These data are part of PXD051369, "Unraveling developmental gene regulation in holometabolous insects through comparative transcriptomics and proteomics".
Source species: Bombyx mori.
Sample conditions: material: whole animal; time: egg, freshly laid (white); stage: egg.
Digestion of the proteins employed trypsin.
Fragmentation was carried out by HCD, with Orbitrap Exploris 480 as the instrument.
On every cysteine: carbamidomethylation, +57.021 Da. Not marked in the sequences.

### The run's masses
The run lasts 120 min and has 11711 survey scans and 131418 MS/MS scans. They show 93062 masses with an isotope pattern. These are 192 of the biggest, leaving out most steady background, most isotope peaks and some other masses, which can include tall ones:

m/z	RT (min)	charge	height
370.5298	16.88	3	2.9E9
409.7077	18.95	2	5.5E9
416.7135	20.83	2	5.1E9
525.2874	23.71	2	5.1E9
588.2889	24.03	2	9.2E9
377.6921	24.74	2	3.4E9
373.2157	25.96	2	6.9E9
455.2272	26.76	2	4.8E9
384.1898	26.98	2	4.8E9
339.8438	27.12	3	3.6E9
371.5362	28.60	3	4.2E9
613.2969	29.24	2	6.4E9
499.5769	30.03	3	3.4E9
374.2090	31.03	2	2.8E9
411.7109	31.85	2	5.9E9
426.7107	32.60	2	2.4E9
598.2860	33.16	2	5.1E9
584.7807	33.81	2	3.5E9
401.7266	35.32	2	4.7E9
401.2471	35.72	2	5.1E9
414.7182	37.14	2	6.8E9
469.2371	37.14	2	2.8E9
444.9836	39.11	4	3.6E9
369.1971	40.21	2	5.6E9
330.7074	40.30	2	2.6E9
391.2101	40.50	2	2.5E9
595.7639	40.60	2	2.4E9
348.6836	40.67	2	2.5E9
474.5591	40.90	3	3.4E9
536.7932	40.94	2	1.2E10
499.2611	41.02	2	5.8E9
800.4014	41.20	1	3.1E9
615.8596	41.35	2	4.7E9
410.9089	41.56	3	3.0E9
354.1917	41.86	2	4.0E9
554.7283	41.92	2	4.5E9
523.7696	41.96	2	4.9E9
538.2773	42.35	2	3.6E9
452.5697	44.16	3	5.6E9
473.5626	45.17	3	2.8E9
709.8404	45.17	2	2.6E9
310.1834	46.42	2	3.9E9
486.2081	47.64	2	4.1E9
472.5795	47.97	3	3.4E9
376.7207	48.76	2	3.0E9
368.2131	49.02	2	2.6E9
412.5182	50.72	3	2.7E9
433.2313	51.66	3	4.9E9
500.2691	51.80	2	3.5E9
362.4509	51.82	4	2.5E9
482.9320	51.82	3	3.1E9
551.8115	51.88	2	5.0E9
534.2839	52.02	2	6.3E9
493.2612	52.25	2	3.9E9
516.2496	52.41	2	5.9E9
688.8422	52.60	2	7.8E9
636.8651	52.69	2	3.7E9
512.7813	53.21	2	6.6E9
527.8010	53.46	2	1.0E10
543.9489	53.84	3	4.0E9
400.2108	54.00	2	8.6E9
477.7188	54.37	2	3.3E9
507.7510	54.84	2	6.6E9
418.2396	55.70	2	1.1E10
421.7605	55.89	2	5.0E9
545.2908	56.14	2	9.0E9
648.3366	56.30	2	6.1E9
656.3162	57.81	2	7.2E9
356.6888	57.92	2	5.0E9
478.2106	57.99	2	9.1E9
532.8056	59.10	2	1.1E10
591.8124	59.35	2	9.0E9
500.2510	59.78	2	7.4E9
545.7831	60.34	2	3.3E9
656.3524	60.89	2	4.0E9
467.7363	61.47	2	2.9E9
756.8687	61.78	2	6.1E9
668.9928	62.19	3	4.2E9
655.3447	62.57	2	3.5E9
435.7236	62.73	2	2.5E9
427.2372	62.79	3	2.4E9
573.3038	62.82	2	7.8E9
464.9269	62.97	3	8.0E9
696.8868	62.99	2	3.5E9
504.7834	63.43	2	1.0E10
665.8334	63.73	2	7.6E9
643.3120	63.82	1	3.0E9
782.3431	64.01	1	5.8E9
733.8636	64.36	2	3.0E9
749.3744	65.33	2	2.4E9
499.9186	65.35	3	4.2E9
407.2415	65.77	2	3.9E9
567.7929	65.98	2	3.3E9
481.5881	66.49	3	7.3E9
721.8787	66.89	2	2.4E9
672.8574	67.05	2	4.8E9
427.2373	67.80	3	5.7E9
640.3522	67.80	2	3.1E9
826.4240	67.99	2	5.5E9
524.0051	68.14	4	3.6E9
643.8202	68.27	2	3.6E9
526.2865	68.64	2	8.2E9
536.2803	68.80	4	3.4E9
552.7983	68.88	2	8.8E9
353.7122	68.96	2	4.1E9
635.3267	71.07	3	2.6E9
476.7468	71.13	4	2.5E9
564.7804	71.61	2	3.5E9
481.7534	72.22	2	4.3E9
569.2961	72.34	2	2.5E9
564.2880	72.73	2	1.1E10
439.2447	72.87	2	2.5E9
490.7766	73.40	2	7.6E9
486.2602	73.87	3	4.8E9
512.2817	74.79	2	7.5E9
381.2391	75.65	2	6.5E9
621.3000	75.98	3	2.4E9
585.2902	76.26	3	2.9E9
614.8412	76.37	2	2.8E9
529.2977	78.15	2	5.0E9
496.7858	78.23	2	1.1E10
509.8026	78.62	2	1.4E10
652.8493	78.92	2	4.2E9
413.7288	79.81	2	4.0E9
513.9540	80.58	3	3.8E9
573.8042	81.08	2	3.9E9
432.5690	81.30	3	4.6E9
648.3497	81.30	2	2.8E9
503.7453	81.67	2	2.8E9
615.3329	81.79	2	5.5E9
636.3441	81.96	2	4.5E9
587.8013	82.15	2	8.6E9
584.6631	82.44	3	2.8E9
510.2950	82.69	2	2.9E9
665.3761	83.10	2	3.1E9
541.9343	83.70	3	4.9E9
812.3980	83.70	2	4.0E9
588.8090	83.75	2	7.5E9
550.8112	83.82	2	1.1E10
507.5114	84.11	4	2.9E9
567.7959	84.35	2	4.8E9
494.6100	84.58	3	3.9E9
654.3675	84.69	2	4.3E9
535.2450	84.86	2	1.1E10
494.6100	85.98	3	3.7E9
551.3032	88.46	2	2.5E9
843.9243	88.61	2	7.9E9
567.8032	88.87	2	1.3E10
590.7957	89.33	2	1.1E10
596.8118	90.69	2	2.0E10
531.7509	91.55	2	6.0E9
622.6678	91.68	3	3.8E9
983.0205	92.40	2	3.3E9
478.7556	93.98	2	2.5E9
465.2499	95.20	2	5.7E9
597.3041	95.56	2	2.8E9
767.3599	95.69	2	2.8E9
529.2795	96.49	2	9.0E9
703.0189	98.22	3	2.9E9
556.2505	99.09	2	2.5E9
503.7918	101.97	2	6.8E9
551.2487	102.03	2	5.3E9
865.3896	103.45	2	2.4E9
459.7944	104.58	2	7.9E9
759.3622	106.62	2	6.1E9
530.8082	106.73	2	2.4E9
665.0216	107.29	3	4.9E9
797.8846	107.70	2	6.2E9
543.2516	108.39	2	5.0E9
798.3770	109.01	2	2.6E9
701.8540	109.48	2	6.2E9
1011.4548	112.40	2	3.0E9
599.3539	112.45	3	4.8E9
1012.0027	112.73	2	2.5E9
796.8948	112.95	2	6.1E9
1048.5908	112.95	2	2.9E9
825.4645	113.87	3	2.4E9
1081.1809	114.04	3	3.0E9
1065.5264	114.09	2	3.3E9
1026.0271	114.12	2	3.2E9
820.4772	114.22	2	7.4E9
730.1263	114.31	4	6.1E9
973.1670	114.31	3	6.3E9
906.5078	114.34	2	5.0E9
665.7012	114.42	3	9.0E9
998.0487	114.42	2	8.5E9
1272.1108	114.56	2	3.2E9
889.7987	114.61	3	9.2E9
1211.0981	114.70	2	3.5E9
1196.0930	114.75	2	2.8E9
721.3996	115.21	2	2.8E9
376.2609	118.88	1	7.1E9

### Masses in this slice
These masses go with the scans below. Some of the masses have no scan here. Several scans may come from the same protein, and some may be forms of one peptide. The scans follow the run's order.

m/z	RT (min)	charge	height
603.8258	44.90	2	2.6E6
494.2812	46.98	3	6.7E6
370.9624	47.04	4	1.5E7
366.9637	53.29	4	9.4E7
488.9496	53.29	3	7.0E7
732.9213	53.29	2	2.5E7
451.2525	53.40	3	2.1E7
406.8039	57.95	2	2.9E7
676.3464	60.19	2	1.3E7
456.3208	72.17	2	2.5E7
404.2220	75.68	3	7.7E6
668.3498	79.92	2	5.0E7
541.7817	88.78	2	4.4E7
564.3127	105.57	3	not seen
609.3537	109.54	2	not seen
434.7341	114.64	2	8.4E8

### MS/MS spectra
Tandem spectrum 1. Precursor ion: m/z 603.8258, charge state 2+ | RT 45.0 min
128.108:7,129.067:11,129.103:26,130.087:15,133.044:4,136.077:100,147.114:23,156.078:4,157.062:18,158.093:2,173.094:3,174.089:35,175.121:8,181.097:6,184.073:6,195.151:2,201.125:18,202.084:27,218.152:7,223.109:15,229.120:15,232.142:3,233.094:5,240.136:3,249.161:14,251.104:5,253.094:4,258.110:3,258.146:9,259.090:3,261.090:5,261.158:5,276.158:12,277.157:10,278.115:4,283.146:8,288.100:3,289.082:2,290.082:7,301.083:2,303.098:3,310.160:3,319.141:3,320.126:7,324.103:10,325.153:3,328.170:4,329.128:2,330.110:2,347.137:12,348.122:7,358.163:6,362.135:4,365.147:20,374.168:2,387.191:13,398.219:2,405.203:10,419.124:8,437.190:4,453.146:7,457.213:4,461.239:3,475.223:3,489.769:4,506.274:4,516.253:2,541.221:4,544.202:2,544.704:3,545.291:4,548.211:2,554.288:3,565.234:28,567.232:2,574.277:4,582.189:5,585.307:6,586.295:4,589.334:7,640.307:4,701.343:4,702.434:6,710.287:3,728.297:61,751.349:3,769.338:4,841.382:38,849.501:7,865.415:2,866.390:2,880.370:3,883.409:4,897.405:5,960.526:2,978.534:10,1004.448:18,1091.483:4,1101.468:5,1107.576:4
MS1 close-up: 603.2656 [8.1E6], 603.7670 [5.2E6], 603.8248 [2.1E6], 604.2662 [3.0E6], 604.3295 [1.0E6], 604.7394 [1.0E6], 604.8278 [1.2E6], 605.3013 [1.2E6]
Peptide matches:
  VEEFLKNEAK: 90%
Source protein: 6-phosphogluconate dehydrogenase, decarboxylating (733113, Q1HPX8)
Peaks accounted for: 129.103: y1-H2O; 130.087: y1-NH3; 147.114: y1; 201.125: a2; 218.152: y2; 229.120: b2; 358.163: b3; 461.239: y4; 489.769: y8^2; 545.291: y9-H2O^2; 554.288: y9^2; 589.334: y5; 960.526: y8-H2O; 978.534: y8; 1107.576: y9
Likely co-fragmented peptide: NSYIYCEEK (2+), giving 202.084: b2; 276.158: y2; 365.147: b3; 405.203: y3; 565.234: y4; 728.297: y5; 841.382: y6; 1004.448: y7; 1091.483: y8

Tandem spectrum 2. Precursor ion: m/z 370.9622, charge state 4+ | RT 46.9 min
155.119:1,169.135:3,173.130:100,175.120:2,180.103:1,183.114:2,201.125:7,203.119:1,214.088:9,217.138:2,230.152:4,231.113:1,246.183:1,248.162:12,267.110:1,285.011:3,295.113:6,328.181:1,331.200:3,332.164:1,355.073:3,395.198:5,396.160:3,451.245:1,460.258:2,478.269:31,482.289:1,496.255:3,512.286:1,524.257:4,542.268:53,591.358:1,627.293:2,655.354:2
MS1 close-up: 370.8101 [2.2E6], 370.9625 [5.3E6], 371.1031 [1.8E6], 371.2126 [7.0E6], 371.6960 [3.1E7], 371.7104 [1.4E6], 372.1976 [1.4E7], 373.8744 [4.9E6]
Peptide matches:
  IM(+15.99)EKPQLLHEVK: 90%
Source protein: 6-pyruvoyl tetrahydrobiopterin synthase (692791, Q2F6C9)
Peaks accounted for: 246.183: y2; 482.289: y8^2; 512.286: y4

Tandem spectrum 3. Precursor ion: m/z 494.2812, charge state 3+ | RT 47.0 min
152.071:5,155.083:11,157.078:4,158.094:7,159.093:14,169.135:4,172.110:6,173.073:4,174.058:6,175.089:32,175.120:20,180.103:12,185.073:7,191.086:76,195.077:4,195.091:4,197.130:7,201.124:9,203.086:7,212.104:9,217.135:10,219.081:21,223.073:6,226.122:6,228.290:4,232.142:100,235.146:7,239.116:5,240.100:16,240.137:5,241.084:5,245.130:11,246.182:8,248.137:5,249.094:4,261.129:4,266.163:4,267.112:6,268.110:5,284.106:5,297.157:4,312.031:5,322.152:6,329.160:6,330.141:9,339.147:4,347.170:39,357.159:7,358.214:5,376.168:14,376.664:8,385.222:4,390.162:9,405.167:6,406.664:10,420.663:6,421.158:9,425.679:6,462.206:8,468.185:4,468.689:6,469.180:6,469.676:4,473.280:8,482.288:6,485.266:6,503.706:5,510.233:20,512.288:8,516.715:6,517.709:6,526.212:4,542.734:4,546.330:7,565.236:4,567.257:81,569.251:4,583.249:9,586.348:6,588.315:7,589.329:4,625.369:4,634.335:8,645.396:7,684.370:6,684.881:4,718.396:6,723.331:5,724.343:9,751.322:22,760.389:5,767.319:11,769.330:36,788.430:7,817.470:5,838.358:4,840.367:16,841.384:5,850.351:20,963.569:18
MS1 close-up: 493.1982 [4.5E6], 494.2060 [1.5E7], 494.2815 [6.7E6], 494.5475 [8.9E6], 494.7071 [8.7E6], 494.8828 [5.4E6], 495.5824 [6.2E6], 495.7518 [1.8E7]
The same neutral mass as scan 2, in a different charge state and at about the same time. Shared peaks include that scan's y2, y4 and y8^2.
Peptide matches:
  IM(+15.99)EKPQLLHEVK: 90%
Source protein: 6-pyruvoyl tetrahydrobiopterin synthase (692791, Q2F6C9)
Peaks accounted for: 197.130: b2-CH4SO; 246.182: y2; 261.129: b2; 390.162: b3; 473.280: y8-H2O^2; 482.288: y8^2; 485.266: b8^2; 512.288: y4; 546.330: y9^2; 625.369: y5; 684.370: y11^2; 963.569: y8

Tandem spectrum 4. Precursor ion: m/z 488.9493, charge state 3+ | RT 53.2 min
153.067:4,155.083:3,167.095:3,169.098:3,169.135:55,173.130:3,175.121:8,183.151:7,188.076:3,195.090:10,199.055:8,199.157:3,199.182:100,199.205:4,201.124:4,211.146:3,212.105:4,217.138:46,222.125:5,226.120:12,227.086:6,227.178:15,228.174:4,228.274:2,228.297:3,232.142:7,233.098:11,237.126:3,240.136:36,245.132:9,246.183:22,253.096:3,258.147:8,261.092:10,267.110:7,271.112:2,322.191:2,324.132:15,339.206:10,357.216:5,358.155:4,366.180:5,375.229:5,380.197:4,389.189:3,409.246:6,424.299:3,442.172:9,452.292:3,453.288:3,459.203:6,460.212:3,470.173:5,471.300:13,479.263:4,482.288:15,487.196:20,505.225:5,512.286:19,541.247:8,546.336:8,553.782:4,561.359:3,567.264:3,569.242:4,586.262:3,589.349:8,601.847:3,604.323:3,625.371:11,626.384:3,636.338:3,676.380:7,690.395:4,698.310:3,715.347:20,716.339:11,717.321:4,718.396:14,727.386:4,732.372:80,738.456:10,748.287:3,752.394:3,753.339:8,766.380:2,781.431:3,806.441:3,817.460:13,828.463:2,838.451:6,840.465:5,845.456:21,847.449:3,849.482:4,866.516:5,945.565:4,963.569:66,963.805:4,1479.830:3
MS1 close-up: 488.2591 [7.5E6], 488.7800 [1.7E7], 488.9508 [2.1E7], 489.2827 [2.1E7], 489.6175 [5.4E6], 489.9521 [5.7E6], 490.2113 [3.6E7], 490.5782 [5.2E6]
Against scan 2, this peptide measures about 15.99 Da lighter. The peaks in common include scan 2's y2, y4 and y8^2.
Peptide matches:
  IMEKPQLLHEVK: 99%
Source protein: 6-pyruvoyl tetrahydrobiopterin synthase (692791, Q2F6C9)
Peaks accounted for: 217.138: a2; 228.174: y2-H2O; 245.132: b2; 246.183: y2; 339.206: int PQL; 357.216: y3-H2O; 366.180: int HEV; 375.229: y3; 380.197: int LHE; 389.189: int MEK; 452.292: int PQLL; 479.263: int LHEV; 482.288: y8^2; 512.286: y4; 546.336: y9^2; 589.349: int PQLLH; 601.847: y10-H2O^2; 625.371: y5; 676.380: y11^2; 718.396: int PQLLHE; 727.386: b6; 738.456: y6; 840.465: b7; 849.482: y7-NH3; 866.516: y7; 945.565: y8-H2O; 963.569: y8
Likely co-fragmented peptide: HGYFPGGLK (2+), giving 195.090: b2; 358.155: b3; 505.225: b4; 781.431: y7; 838.451: y8

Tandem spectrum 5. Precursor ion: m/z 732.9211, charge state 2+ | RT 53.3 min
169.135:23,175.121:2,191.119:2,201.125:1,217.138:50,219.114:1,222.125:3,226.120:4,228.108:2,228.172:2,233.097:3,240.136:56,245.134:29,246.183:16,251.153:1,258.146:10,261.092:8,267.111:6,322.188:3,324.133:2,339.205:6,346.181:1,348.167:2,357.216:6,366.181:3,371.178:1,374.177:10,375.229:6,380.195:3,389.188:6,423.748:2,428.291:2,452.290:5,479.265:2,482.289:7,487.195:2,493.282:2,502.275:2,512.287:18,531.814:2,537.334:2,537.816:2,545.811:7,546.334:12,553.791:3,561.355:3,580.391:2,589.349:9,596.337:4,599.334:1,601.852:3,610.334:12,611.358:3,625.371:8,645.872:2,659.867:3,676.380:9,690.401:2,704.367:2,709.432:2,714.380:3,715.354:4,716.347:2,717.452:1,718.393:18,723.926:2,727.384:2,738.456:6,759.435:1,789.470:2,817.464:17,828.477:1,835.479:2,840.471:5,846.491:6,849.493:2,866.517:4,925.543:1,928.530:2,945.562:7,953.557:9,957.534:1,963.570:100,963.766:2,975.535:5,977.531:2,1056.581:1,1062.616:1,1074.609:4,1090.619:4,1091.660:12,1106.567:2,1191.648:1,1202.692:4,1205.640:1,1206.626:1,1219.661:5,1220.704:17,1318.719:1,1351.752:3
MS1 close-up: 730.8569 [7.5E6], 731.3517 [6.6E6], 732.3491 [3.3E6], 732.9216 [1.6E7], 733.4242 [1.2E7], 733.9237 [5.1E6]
The same neutral mass as scan 4, at another charge and at about the same time. The peaks in common include that scan's y4, y5, y6, y7, y8, y8^2, y9^2 and y11^2.
Peptide matches:
  IMEKPQLLHEVK: 99%
Source protein: 6-pyruvoyl tetrahydrobiopterin synthase (692791, Q2F6C9)
Peaks accounted for: 217.138: a2; 226.120: int PQ; 228.172: y2-H2O; 233.097: int ME-CO; 240.136: int EK-H2O; 245.134: b2; 246.183: y2; 251.153: int LH; 258.146: int EK; 261.092: int ME; 267.111: int HE; 339.205: int PQL; 346.181: a3; 348.167: int HEV-H2O; 357.216: y3-H2O; 366.181: int HEV; 371.178: int MEK-H2O; 374.177: b3; 375.229: y3; 380.195: int LHE; 389.188: int MEK; 452.290: int PQLL; 479.265: int LHEV; 482.289: y8^2; 493.282: int LLHE; 502.275: b4; 512.287: y4; 537.334: y9-H2O^2; 545.811: b9^2; 546.334: y9^2; 589.349: int PQLLH; 601.852: y10-H2O^2; 610.334: b10^2; 625.371: y5; 659.867: b11^2; 676.380: y11^2; 718.393: int PQLLHE; 727.384: b6; 738.456: y6; 840.471: b7; 849.493: y7-NH3; 866.517: y7; 945.562: y8-H2O; 953.557: b8; 963.570: y8; 1062.616: a9; 1090.619: b9; 1091.660: y9; 1202.692: y10-H2O; 1219.661: b10; 1220.704: y10; 1318.719: b11; 1351.752: y11

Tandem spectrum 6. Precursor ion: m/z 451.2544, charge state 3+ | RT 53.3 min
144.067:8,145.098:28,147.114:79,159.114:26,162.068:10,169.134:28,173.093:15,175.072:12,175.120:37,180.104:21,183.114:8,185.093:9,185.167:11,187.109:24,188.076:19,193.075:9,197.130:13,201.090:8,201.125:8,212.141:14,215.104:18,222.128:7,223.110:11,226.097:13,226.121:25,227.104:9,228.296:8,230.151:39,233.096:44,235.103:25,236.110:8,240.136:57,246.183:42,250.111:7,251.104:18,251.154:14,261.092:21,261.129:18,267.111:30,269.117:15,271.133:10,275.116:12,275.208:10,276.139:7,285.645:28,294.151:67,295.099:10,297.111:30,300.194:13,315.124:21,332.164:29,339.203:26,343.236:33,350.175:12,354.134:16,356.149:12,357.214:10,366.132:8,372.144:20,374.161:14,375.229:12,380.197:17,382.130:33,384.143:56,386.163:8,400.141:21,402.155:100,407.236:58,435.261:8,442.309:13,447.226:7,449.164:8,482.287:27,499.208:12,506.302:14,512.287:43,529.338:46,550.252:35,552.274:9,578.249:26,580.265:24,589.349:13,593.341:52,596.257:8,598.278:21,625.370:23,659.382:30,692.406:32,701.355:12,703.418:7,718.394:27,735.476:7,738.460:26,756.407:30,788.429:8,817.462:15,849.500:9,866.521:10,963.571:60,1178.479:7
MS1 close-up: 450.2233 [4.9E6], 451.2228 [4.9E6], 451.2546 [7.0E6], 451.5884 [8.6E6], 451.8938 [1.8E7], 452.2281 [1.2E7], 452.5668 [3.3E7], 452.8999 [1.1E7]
Compared with scan 4, this peptide measures about 113.08 Da lighter. Shared peaks include scan 4's y2, y3, y4, y5, y6, y7, y8 and y8^2.
Peptide matches:
  MEKPQLLHEVK: 99%
Source protein: 6-pyruvoyl tetrahydrobiopterin synthase (692791, Q2F6C9)
Peaks accounted for: 147.114: y1; 233.096: a2; 246.183: y2; 261.092: b2; 357.214: y3-H2O; 375.229: y3; 482.287: y8^2; 512.287: y4; 625.370: y5; 738.460: y6; 849.500: y7-NH3; 866.521: y7; 963.571: y8

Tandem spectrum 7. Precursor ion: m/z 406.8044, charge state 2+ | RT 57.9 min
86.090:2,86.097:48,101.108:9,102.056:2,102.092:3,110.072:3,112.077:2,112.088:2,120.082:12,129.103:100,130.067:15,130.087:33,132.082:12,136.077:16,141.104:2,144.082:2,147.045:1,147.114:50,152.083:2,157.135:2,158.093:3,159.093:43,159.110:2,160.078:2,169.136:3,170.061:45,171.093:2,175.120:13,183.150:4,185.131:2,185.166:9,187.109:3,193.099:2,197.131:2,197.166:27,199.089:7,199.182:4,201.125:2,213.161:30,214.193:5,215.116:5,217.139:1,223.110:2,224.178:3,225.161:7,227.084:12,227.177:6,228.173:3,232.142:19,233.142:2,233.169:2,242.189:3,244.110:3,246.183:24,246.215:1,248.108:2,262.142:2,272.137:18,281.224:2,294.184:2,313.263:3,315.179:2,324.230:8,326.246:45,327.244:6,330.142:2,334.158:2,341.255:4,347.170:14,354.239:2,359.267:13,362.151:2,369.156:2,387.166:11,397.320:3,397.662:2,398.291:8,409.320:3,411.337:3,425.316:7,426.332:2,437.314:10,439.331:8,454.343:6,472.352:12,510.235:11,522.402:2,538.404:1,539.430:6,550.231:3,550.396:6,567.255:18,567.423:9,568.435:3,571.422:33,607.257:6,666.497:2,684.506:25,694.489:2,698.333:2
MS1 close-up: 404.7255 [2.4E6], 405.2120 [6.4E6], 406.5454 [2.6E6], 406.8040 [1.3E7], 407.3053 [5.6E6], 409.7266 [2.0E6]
Peptide matches:
  KIVLLVK: 99%
Source protein: 6-phosphogluconate dehydrogenase, decarboxylating (733113, Q1HPX8)
Peaks accounted for: 86.097: imm. L/I; 101.108: a1; 129.103: y1-H2O; 130.087: y1-NH3; 147.114: y1; 214.193: a2; 224.178: b2-H2O; 225.161: b2-NH3; 228.173: y2-H2O; 242.189: b2; 246.183: y2; 313.263: a3; 324.230: b3-NH3; 326.246: int IVL; 341.255: b3; 359.267: y3; 398.291: p-NH3^2; 425.316: int VLLV; 437.314: b4-NH3; 439.331: int IVLL; 454.343: b4; 472.352: y4; 539.430: a5; 550.396: b5-NH3; 567.423: b5; 571.422: y5; 666.497: b6; 684.506: y6

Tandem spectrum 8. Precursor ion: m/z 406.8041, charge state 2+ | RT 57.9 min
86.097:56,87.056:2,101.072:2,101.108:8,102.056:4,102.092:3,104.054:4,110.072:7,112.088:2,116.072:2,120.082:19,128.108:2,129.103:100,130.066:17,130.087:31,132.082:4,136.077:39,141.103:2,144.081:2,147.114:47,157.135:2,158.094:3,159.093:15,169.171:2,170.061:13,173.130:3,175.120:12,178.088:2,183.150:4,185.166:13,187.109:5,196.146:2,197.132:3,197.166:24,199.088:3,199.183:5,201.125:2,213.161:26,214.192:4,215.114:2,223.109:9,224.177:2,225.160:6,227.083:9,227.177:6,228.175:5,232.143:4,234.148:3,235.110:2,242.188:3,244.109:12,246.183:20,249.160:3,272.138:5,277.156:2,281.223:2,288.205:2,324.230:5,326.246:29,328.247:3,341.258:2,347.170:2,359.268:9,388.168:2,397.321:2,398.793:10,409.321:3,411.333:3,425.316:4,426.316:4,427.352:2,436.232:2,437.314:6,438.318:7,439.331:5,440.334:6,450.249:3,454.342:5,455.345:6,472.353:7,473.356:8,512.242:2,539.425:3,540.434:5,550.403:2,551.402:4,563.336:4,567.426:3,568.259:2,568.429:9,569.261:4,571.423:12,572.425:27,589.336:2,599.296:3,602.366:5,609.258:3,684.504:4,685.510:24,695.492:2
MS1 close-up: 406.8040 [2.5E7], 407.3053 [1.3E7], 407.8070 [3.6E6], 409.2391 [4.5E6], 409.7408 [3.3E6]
Same precursor as scan 7 and at about the same time. Shared peaks include scan 7's b4, b5, y1, y2, y3, y4, y5 and y6.
Peptide matches:
  KIVLLVK: 99%
Source protein: 6-phosphogluconate dehydrogenase, decarboxylating (733113, Q1HPX8)
Peaks accounted for: 86.097: imm. L/I; 101.108: a1; 129.103: y1-H2O; 130.087: y1-NH3; 147.114: y1; 214.192: a2; 224.177: b2-H2O; 225.160: b2-NH3; 242.188: b2; 246.183: y2; 324.230: b3-NH3; 326.246: int IVL; 341.258: b3; 359.268: y3; 425.316: int VLLV; 437.314: b4-NH3; 439.331: int IVLL; 454.342: b4; 472.353: y4; 550.403: b5-NH3; 567.426: b5; 571.423: y5; 684.504: y6

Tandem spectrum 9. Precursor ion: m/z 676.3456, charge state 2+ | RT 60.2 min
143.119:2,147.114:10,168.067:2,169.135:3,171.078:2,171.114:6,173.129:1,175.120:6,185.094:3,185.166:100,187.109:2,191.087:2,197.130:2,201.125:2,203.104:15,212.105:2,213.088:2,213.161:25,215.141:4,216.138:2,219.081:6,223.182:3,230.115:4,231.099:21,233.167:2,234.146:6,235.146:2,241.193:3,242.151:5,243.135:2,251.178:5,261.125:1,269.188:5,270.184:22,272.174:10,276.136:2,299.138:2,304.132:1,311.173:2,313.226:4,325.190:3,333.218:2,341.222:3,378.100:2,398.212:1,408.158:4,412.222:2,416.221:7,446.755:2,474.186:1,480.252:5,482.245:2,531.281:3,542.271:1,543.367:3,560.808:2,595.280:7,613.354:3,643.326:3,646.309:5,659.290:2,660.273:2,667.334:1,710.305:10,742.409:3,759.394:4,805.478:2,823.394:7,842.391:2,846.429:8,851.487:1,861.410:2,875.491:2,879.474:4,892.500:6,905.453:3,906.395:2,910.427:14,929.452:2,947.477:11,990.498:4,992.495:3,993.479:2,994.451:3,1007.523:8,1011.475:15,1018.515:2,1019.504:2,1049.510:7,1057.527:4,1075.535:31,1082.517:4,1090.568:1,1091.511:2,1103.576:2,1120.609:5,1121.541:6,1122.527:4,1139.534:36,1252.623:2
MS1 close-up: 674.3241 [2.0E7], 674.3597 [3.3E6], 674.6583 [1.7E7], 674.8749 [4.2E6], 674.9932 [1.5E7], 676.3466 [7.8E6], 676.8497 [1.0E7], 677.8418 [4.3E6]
Peptide matches:
  VIGATSLDDM(+15.99)VSK: 99%
Source protein: 6-phosphogluconate dehydrogenase, decarboxylating (733113, Q1HPX8)
Peaks accounted for: 143.119: int IG-CO; 147.114: y1; 171.114: int IG; 173.129: int SL-CO; 185.166: a2; 187.109: int VS; 201.125: int SL; 212.105: int GAT-H2O; 213.161: b2; 216.138: y2-H2O; 230.115: int GAT; 234.146: y2; 242.151: int IGA; 270.184: b3; 313.226: a4; 333.218: y3; 341.222: b4; 378.100: int DDM(+15.99); 480.252: y4; 531.281: y5-CH4SO; 595.280: y5; 646.309: y6-CH4SO; 710.305: y6; 759.394: y7-CH4SO; 823.394: y7; 846.429: y8-CH4SO; 910.427: y8; 947.477: y9-CH4SO; 994.451: y9-NH3; 1011.475: y9; 1018.515: y10-CH4SO; 1075.535: y11-CH4SO; 1082.517: y10; 1139.534: y11; 1252.623: y12

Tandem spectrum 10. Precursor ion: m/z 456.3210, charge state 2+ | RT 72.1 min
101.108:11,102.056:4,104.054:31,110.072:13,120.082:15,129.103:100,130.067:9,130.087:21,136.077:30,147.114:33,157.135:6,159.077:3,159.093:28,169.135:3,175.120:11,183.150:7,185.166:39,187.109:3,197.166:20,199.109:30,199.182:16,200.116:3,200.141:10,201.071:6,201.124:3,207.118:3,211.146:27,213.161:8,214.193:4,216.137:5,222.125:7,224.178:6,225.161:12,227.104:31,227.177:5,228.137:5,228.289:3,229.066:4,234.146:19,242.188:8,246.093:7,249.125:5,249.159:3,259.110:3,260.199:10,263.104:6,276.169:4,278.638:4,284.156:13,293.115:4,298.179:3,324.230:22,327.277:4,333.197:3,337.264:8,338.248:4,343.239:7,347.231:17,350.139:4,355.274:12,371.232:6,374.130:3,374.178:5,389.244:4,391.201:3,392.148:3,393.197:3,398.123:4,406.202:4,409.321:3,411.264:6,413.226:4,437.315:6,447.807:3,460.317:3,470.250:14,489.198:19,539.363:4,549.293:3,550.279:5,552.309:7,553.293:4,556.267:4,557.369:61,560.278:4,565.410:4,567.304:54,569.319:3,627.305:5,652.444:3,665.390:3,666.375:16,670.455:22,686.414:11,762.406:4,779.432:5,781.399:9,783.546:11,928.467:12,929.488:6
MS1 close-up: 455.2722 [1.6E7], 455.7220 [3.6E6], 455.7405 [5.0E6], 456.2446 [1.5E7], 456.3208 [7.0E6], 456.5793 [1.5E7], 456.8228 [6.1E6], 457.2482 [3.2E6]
Peptide matches:
  KLIPLLSK: 99%
Source protein: 6-phosphogluconate dehydrogenase, decarboxylating (733113, Q1HPX8)
Peaks accounted for: 101.108: a1; 129.103: y1-H2O; 130.087: y1-NH3; 147.114: y1; 214.193: a2; 216.137: y2-H2O; 224.178: b2-H2O; 225.161: b2-NH3; 234.146: y2; 242.188: b2; 324.230: int LIP; 327.277: a3; 337.264: b3-H2O; 338.248: b3-NH3; 347.231: y3; 355.274: b3; 411.264: int PLLS; 437.315: int LIPL; 447.807: p-NH3^2; 460.317: y4; 539.363: y5-H2O; 557.369: y5; 565.410: b5; 652.444: y6-H2O; 670.455: y6; 783.546: y7
Likely co-fragmented peptide: VIPEFDVPGHTR (3+), giving 175.120: y1; 213.161: b2; 276.169: y2; 413.226: y3; 470.250: y4; 567.304: y5; 666.375: y6; 781.399: y7; 928.467: y8

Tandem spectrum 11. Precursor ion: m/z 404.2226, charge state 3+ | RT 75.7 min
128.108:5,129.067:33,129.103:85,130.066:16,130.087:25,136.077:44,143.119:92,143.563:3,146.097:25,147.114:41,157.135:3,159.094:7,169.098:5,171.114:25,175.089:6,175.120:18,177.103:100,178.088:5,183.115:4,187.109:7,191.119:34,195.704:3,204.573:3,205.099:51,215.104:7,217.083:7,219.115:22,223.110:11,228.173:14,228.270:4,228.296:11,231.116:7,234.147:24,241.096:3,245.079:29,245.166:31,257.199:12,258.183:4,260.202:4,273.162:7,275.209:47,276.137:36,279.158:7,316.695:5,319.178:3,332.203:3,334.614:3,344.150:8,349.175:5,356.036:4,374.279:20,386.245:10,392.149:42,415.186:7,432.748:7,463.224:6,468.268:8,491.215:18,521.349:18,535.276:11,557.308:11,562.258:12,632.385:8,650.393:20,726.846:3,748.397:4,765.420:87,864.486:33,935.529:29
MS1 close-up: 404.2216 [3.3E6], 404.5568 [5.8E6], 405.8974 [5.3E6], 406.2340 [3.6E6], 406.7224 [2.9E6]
Peptide matches:
  AGFAVDEFVKK: 99%
Source protein: 6-phosphogluconate dehydrogenase, decarboxylating (733113, Q1HPX8)
Peaks accounted for: 129.067: b2; 129.103: y1-H2O; 130.087: y1-NH3; 147.114: y1; 257.199: y2-H2O; 258.183: y2-NH3; 275.209: y2; 276.137: b3; 316.695: y5-H2O^2; 344.150: int VDE; 374.279: y3; 392.149: int DEF; 415.186: int AVDE; 432.748: y7^2; 468.268: y8^2; 491.215: int VDEF; 521.349: y4; 632.385: y5-H2O; 650.393: y5; 748.397: y6-NH3; 765.420: y6; 864.486: y7; 935.529: y8

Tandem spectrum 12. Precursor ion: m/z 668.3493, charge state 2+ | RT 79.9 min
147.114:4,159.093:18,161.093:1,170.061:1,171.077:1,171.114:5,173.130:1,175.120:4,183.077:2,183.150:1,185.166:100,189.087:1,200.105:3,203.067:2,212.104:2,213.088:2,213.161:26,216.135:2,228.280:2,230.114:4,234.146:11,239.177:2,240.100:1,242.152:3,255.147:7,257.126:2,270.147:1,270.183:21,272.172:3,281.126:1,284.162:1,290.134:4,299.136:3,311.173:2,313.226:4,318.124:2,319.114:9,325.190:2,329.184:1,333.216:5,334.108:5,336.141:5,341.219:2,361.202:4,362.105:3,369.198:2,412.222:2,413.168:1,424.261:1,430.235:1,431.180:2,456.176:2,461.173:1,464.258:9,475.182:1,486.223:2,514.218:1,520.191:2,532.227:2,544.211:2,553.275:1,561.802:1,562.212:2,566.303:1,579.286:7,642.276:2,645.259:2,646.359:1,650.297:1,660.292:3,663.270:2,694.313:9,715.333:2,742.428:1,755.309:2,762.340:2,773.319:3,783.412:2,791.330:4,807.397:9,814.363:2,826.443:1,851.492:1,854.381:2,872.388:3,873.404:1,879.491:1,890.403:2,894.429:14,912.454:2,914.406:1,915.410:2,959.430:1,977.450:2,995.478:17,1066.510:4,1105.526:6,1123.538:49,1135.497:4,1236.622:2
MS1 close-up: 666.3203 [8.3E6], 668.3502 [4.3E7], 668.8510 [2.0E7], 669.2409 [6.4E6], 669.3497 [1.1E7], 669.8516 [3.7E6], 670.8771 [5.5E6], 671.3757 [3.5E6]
Against scan 9, this peptide measures about 15.99 Da lighter. Recurring here: that scan's b2, b3, b4, y1, y2 and y3. Moved by the same mass: that scan's y4 to 464.258, y5 to 579.286, y6 to 694.313, y7 to 807.397, y8 to 894.429.
Peptide matches:
  VIGATSLDDMVSK: 99%
Source protein: 6-phosphogluconate dehydrogenase, decarboxylating (733113, Q1HPX8)
Peaks accounted for: 147.114: y1; 161.093: int TS-CO; 171.077: int TS-H2O; 171.114: int IG; 185.166: a2; 189.087: int TS; 212.104: int GAT-H2O; 213.161: b2; 216.135: y2-H2O; 230.114: int GAT; 234.146: y2; 242.152: int IGA; 270.183: b3; 313.226: a4; 333.216: y3; 341.219: b4; 362.105: int DDM; 424.261: b5-H2O; 431.180: int SLDD; 461.173: int DDMV; 464.258: y4; 579.286: y5; 694.313: y6; 807.397: y7; 894.429: y8; 995.478: y9; 1066.510: y10; 1105.526: y11-H2O; 1123.538: y11; 1236.622: y12

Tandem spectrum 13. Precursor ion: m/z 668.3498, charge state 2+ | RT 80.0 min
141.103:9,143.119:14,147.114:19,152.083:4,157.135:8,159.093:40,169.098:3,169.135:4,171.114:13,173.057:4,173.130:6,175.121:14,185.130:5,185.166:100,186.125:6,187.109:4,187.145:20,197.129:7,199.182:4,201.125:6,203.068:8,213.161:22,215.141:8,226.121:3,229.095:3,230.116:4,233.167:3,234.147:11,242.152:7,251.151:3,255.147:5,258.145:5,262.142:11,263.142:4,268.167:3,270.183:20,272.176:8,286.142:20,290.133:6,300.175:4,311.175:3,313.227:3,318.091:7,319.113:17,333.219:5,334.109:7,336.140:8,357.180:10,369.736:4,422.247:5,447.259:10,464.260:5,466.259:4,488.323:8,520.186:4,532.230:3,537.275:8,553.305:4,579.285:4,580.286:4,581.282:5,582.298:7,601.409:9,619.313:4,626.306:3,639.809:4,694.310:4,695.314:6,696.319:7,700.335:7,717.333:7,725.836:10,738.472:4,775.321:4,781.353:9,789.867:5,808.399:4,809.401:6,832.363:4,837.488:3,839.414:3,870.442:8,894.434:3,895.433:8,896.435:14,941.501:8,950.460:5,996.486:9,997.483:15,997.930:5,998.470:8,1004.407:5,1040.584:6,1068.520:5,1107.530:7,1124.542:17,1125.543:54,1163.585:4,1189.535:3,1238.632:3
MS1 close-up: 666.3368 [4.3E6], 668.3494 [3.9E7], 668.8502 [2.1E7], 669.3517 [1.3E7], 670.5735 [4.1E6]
The same precursor as scan 12 and at about the same time. Recurring here: that scan's b3, y1, y2, y3, y4, y5, y6 and y8.
Peptide matches:
  VIGATSLDDMVSK: 99%
Source protein: 6-phosphogluconate dehydrogenase, decarboxylating (733113, Q1HPX8)
Peaks accounted for: 147.114: y1; 185.166: a2; 213.161: b2; 230.116: int GAT; 234.147: y2; 242.152: int IGA; 270.183: b3; 333.219: y3; 464.260: y4; 579.285: y5; 694.310: y6; 894.434: y8

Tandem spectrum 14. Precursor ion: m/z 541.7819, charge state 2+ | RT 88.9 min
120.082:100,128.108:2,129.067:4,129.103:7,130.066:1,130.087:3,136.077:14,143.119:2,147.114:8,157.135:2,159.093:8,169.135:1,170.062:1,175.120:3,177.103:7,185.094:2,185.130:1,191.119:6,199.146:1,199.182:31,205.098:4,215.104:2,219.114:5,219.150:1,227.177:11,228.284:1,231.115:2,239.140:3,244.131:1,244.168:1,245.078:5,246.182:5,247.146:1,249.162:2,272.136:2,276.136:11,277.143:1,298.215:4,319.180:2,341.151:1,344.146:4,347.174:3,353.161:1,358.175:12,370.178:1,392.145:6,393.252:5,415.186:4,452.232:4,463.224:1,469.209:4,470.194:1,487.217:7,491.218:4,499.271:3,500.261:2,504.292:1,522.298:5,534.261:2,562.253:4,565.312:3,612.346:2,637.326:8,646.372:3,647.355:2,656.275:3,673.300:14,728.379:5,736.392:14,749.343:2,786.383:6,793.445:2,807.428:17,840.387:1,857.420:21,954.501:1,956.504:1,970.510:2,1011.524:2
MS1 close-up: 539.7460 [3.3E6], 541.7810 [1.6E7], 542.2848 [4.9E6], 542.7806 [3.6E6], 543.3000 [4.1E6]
Compared with scan 11, this peptide measures about 128.10 Da lighter. Shared peaks include that scan's b2, b3 and y1. Moved by the same mass: that scan's y3 to 246.182 (y2 here), y4 to 393.252 (y3 here), y5 to 522.298 (y4 here), y6 to 637.326 (y5 here), y7 to 736.392 (y6 here).
Peptide matches:
  AGFAVDEFVK: 99%
Source protein: 6-phosphogluconate dehydrogenase, decarboxylating (733113, Q1HPX8)
Peaks accounted for: 120.082: imm. F; 129.067: b2; 129.103: y1-H2O; 130.087: y1-NH3; 147.114: y1; 177.103: int GF-CO; 191.119: int FA-CO; 205.098: int GF; 215.104: int VD; 219.114: int FA; 219.150: int FV-CO; 245.078: int DE; 246.182: y2; 247.146: int FV; 276.136: b3; 319.180: a4; 344.146: int VDE; 347.174: b4; 392.145: int DEF; 393.252: y3; 415.186: int AVDE; 491.218: int VDEF; 522.298: y4; 637.326: y5; 736.392: y6; 807.428: y7; 954.501: y8; 1011.524: y9

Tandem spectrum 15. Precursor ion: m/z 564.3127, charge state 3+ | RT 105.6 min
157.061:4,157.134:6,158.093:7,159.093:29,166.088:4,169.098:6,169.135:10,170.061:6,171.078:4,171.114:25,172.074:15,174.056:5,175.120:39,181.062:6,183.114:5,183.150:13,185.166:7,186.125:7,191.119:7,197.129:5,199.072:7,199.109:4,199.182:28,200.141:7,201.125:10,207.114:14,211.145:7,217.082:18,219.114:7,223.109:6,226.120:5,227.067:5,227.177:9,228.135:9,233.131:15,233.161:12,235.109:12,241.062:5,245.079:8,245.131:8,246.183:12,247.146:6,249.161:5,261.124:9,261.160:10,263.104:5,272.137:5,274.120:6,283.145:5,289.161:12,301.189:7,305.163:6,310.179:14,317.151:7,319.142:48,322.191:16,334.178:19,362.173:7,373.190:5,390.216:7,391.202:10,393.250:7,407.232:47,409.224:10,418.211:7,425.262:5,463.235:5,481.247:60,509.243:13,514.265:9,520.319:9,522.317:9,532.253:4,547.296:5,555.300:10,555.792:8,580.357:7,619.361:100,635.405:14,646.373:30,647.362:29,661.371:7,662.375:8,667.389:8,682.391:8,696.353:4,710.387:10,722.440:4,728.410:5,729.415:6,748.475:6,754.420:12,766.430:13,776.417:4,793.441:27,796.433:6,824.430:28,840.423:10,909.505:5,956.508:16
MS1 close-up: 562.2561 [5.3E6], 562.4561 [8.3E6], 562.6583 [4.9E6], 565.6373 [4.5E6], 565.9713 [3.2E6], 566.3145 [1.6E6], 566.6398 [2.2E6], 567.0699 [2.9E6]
Peptide matches:
  DELRPVNLSFLPYK: 90%
Source protein: Protein ELYS (A0A8R2AXJ5)
Peaks accounted for: 217.082: a2; 227.067: b2-H2O; 245.079: b2; 310.179: y2; 407.232: y3; 514.265: b4; 520.319: y4; 667.389: y5; 682.391: a6; 710.387: b6; 754.420: y6; 796.433: a7; 824.430: b7

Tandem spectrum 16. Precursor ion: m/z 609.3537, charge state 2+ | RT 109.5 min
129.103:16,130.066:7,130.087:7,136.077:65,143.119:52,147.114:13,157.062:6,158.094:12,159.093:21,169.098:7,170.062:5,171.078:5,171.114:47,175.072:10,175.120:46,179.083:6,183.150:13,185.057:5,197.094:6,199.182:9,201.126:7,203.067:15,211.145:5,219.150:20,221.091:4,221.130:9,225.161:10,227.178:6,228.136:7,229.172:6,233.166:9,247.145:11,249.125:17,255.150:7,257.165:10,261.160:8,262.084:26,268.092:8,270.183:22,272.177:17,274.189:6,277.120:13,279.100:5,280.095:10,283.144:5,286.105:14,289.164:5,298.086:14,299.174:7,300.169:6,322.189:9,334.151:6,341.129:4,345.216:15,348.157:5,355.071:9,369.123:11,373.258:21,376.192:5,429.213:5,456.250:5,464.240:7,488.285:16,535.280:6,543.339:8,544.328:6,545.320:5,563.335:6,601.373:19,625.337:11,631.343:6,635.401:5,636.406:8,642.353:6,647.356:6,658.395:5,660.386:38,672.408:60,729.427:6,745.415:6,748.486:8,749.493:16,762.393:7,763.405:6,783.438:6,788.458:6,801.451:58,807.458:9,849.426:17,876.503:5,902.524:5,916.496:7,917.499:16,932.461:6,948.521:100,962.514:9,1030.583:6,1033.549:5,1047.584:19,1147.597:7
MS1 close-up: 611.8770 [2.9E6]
Peptide matches:
  GLVFEALDVVR: 99%
Source protein: Protein ELYS (A0A8R2AXJ5)
Peaks accounted for: 143.119: a2; 158.094: y1-NH3; 171.114: b2; 175.120: y1; 257.165: y2-NH3; 270.183: b3; 274.189: y2; 348.157: int FEA; 373.258: y3; 376.192: int VFE; 488.285: y4; 601.373: y5; 672.408: y6; 783.438: y7-H2O; 801.451: y7; 948.521: y8; 1047.584: y9

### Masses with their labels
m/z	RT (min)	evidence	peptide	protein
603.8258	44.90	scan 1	VEEFLKNEAK	6-phosphogluconate dehydrogenase, decarboxylating (Q1HPX8)
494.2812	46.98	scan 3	IM(+15.99)EKPQLLHEVK	6-pyruvoyl tetrahydrobiopterin synthase (Q2F6C9)
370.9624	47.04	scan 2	IM(+15.99)EKPQLLHEVK	6-pyruvoyl tetrahydrobiopterin synthase (Q2F6C9)
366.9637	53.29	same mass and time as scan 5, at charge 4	IMEKPQLLHEVK	6-pyruvoyl tetrahydrobiopterin synthase (Q2F6C9)
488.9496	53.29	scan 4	IMEKPQLLHEVK	6-pyruvoyl tetrahydrobiopterin synthase (Q2F6C9)
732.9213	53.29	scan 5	IMEKPQLLHEVK	6-pyruvoyl tetrahydrobiopterin synthase (Q2F6C9)
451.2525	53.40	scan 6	MEKPQLLHEVK	6-pyruvoyl tetrahydrobiopterin synthase (Q2F6C9)
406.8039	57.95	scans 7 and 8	KIVLLVK	6-phosphogluconate dehydrogenase, decarboxylating (Q1HPX8)
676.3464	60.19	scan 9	VIGATSLDDM(+15.99)VSK	6-phosphogluconate dehydrogenase, decarboxylating (Q1HPX8)
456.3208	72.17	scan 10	KLIPLLSK	6-phosphogluconate dehydrogenase, decarboxylating (Q1HPX8)
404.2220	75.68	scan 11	AGFAVDEFVKK	6-phosphogluconate dehydrogenase, decarboxylating (Q1HPX8)
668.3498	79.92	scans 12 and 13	VIGATSLDDMVSK	6-phosphogluconate dehydrogenase, decarboxylating (Q1HPX8)
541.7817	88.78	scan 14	AGFAVDEFVK	6-phosphogluconate dehydrogenase, decarboxylating (Q1HPX8)
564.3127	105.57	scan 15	DELRPVNLSFLPYK	Protein ELYS (A0A8R2AXJ5)
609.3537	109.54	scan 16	GLVFEALDVVR	Protein ELYS (A0A8R2AXJ5)
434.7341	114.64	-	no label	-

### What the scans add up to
- Scans 1, 7, 8, 9, 10, 11, 12, 13 and 14: 6 peptides of 6-phosphogluconate dehydrogenase, decarboxylating (733113, Q1HPX8). These scans cover residues 41-50, 54-66 and 72-96 of its 483 residues.
- Scans 2, 3, 4, 5 and 6: 2 peptides of 6-pyruvoyl tetrahydrobiopterin synthase (692791, Q2F6C9). These scans cover residues 116-127 of its 167 residues.
- Scans 15 and 16: 2 peptides of Protein ELYS (A0A8R2AXJ5). These scans cover residues 188-201 and 929-939 of its 2449 residues.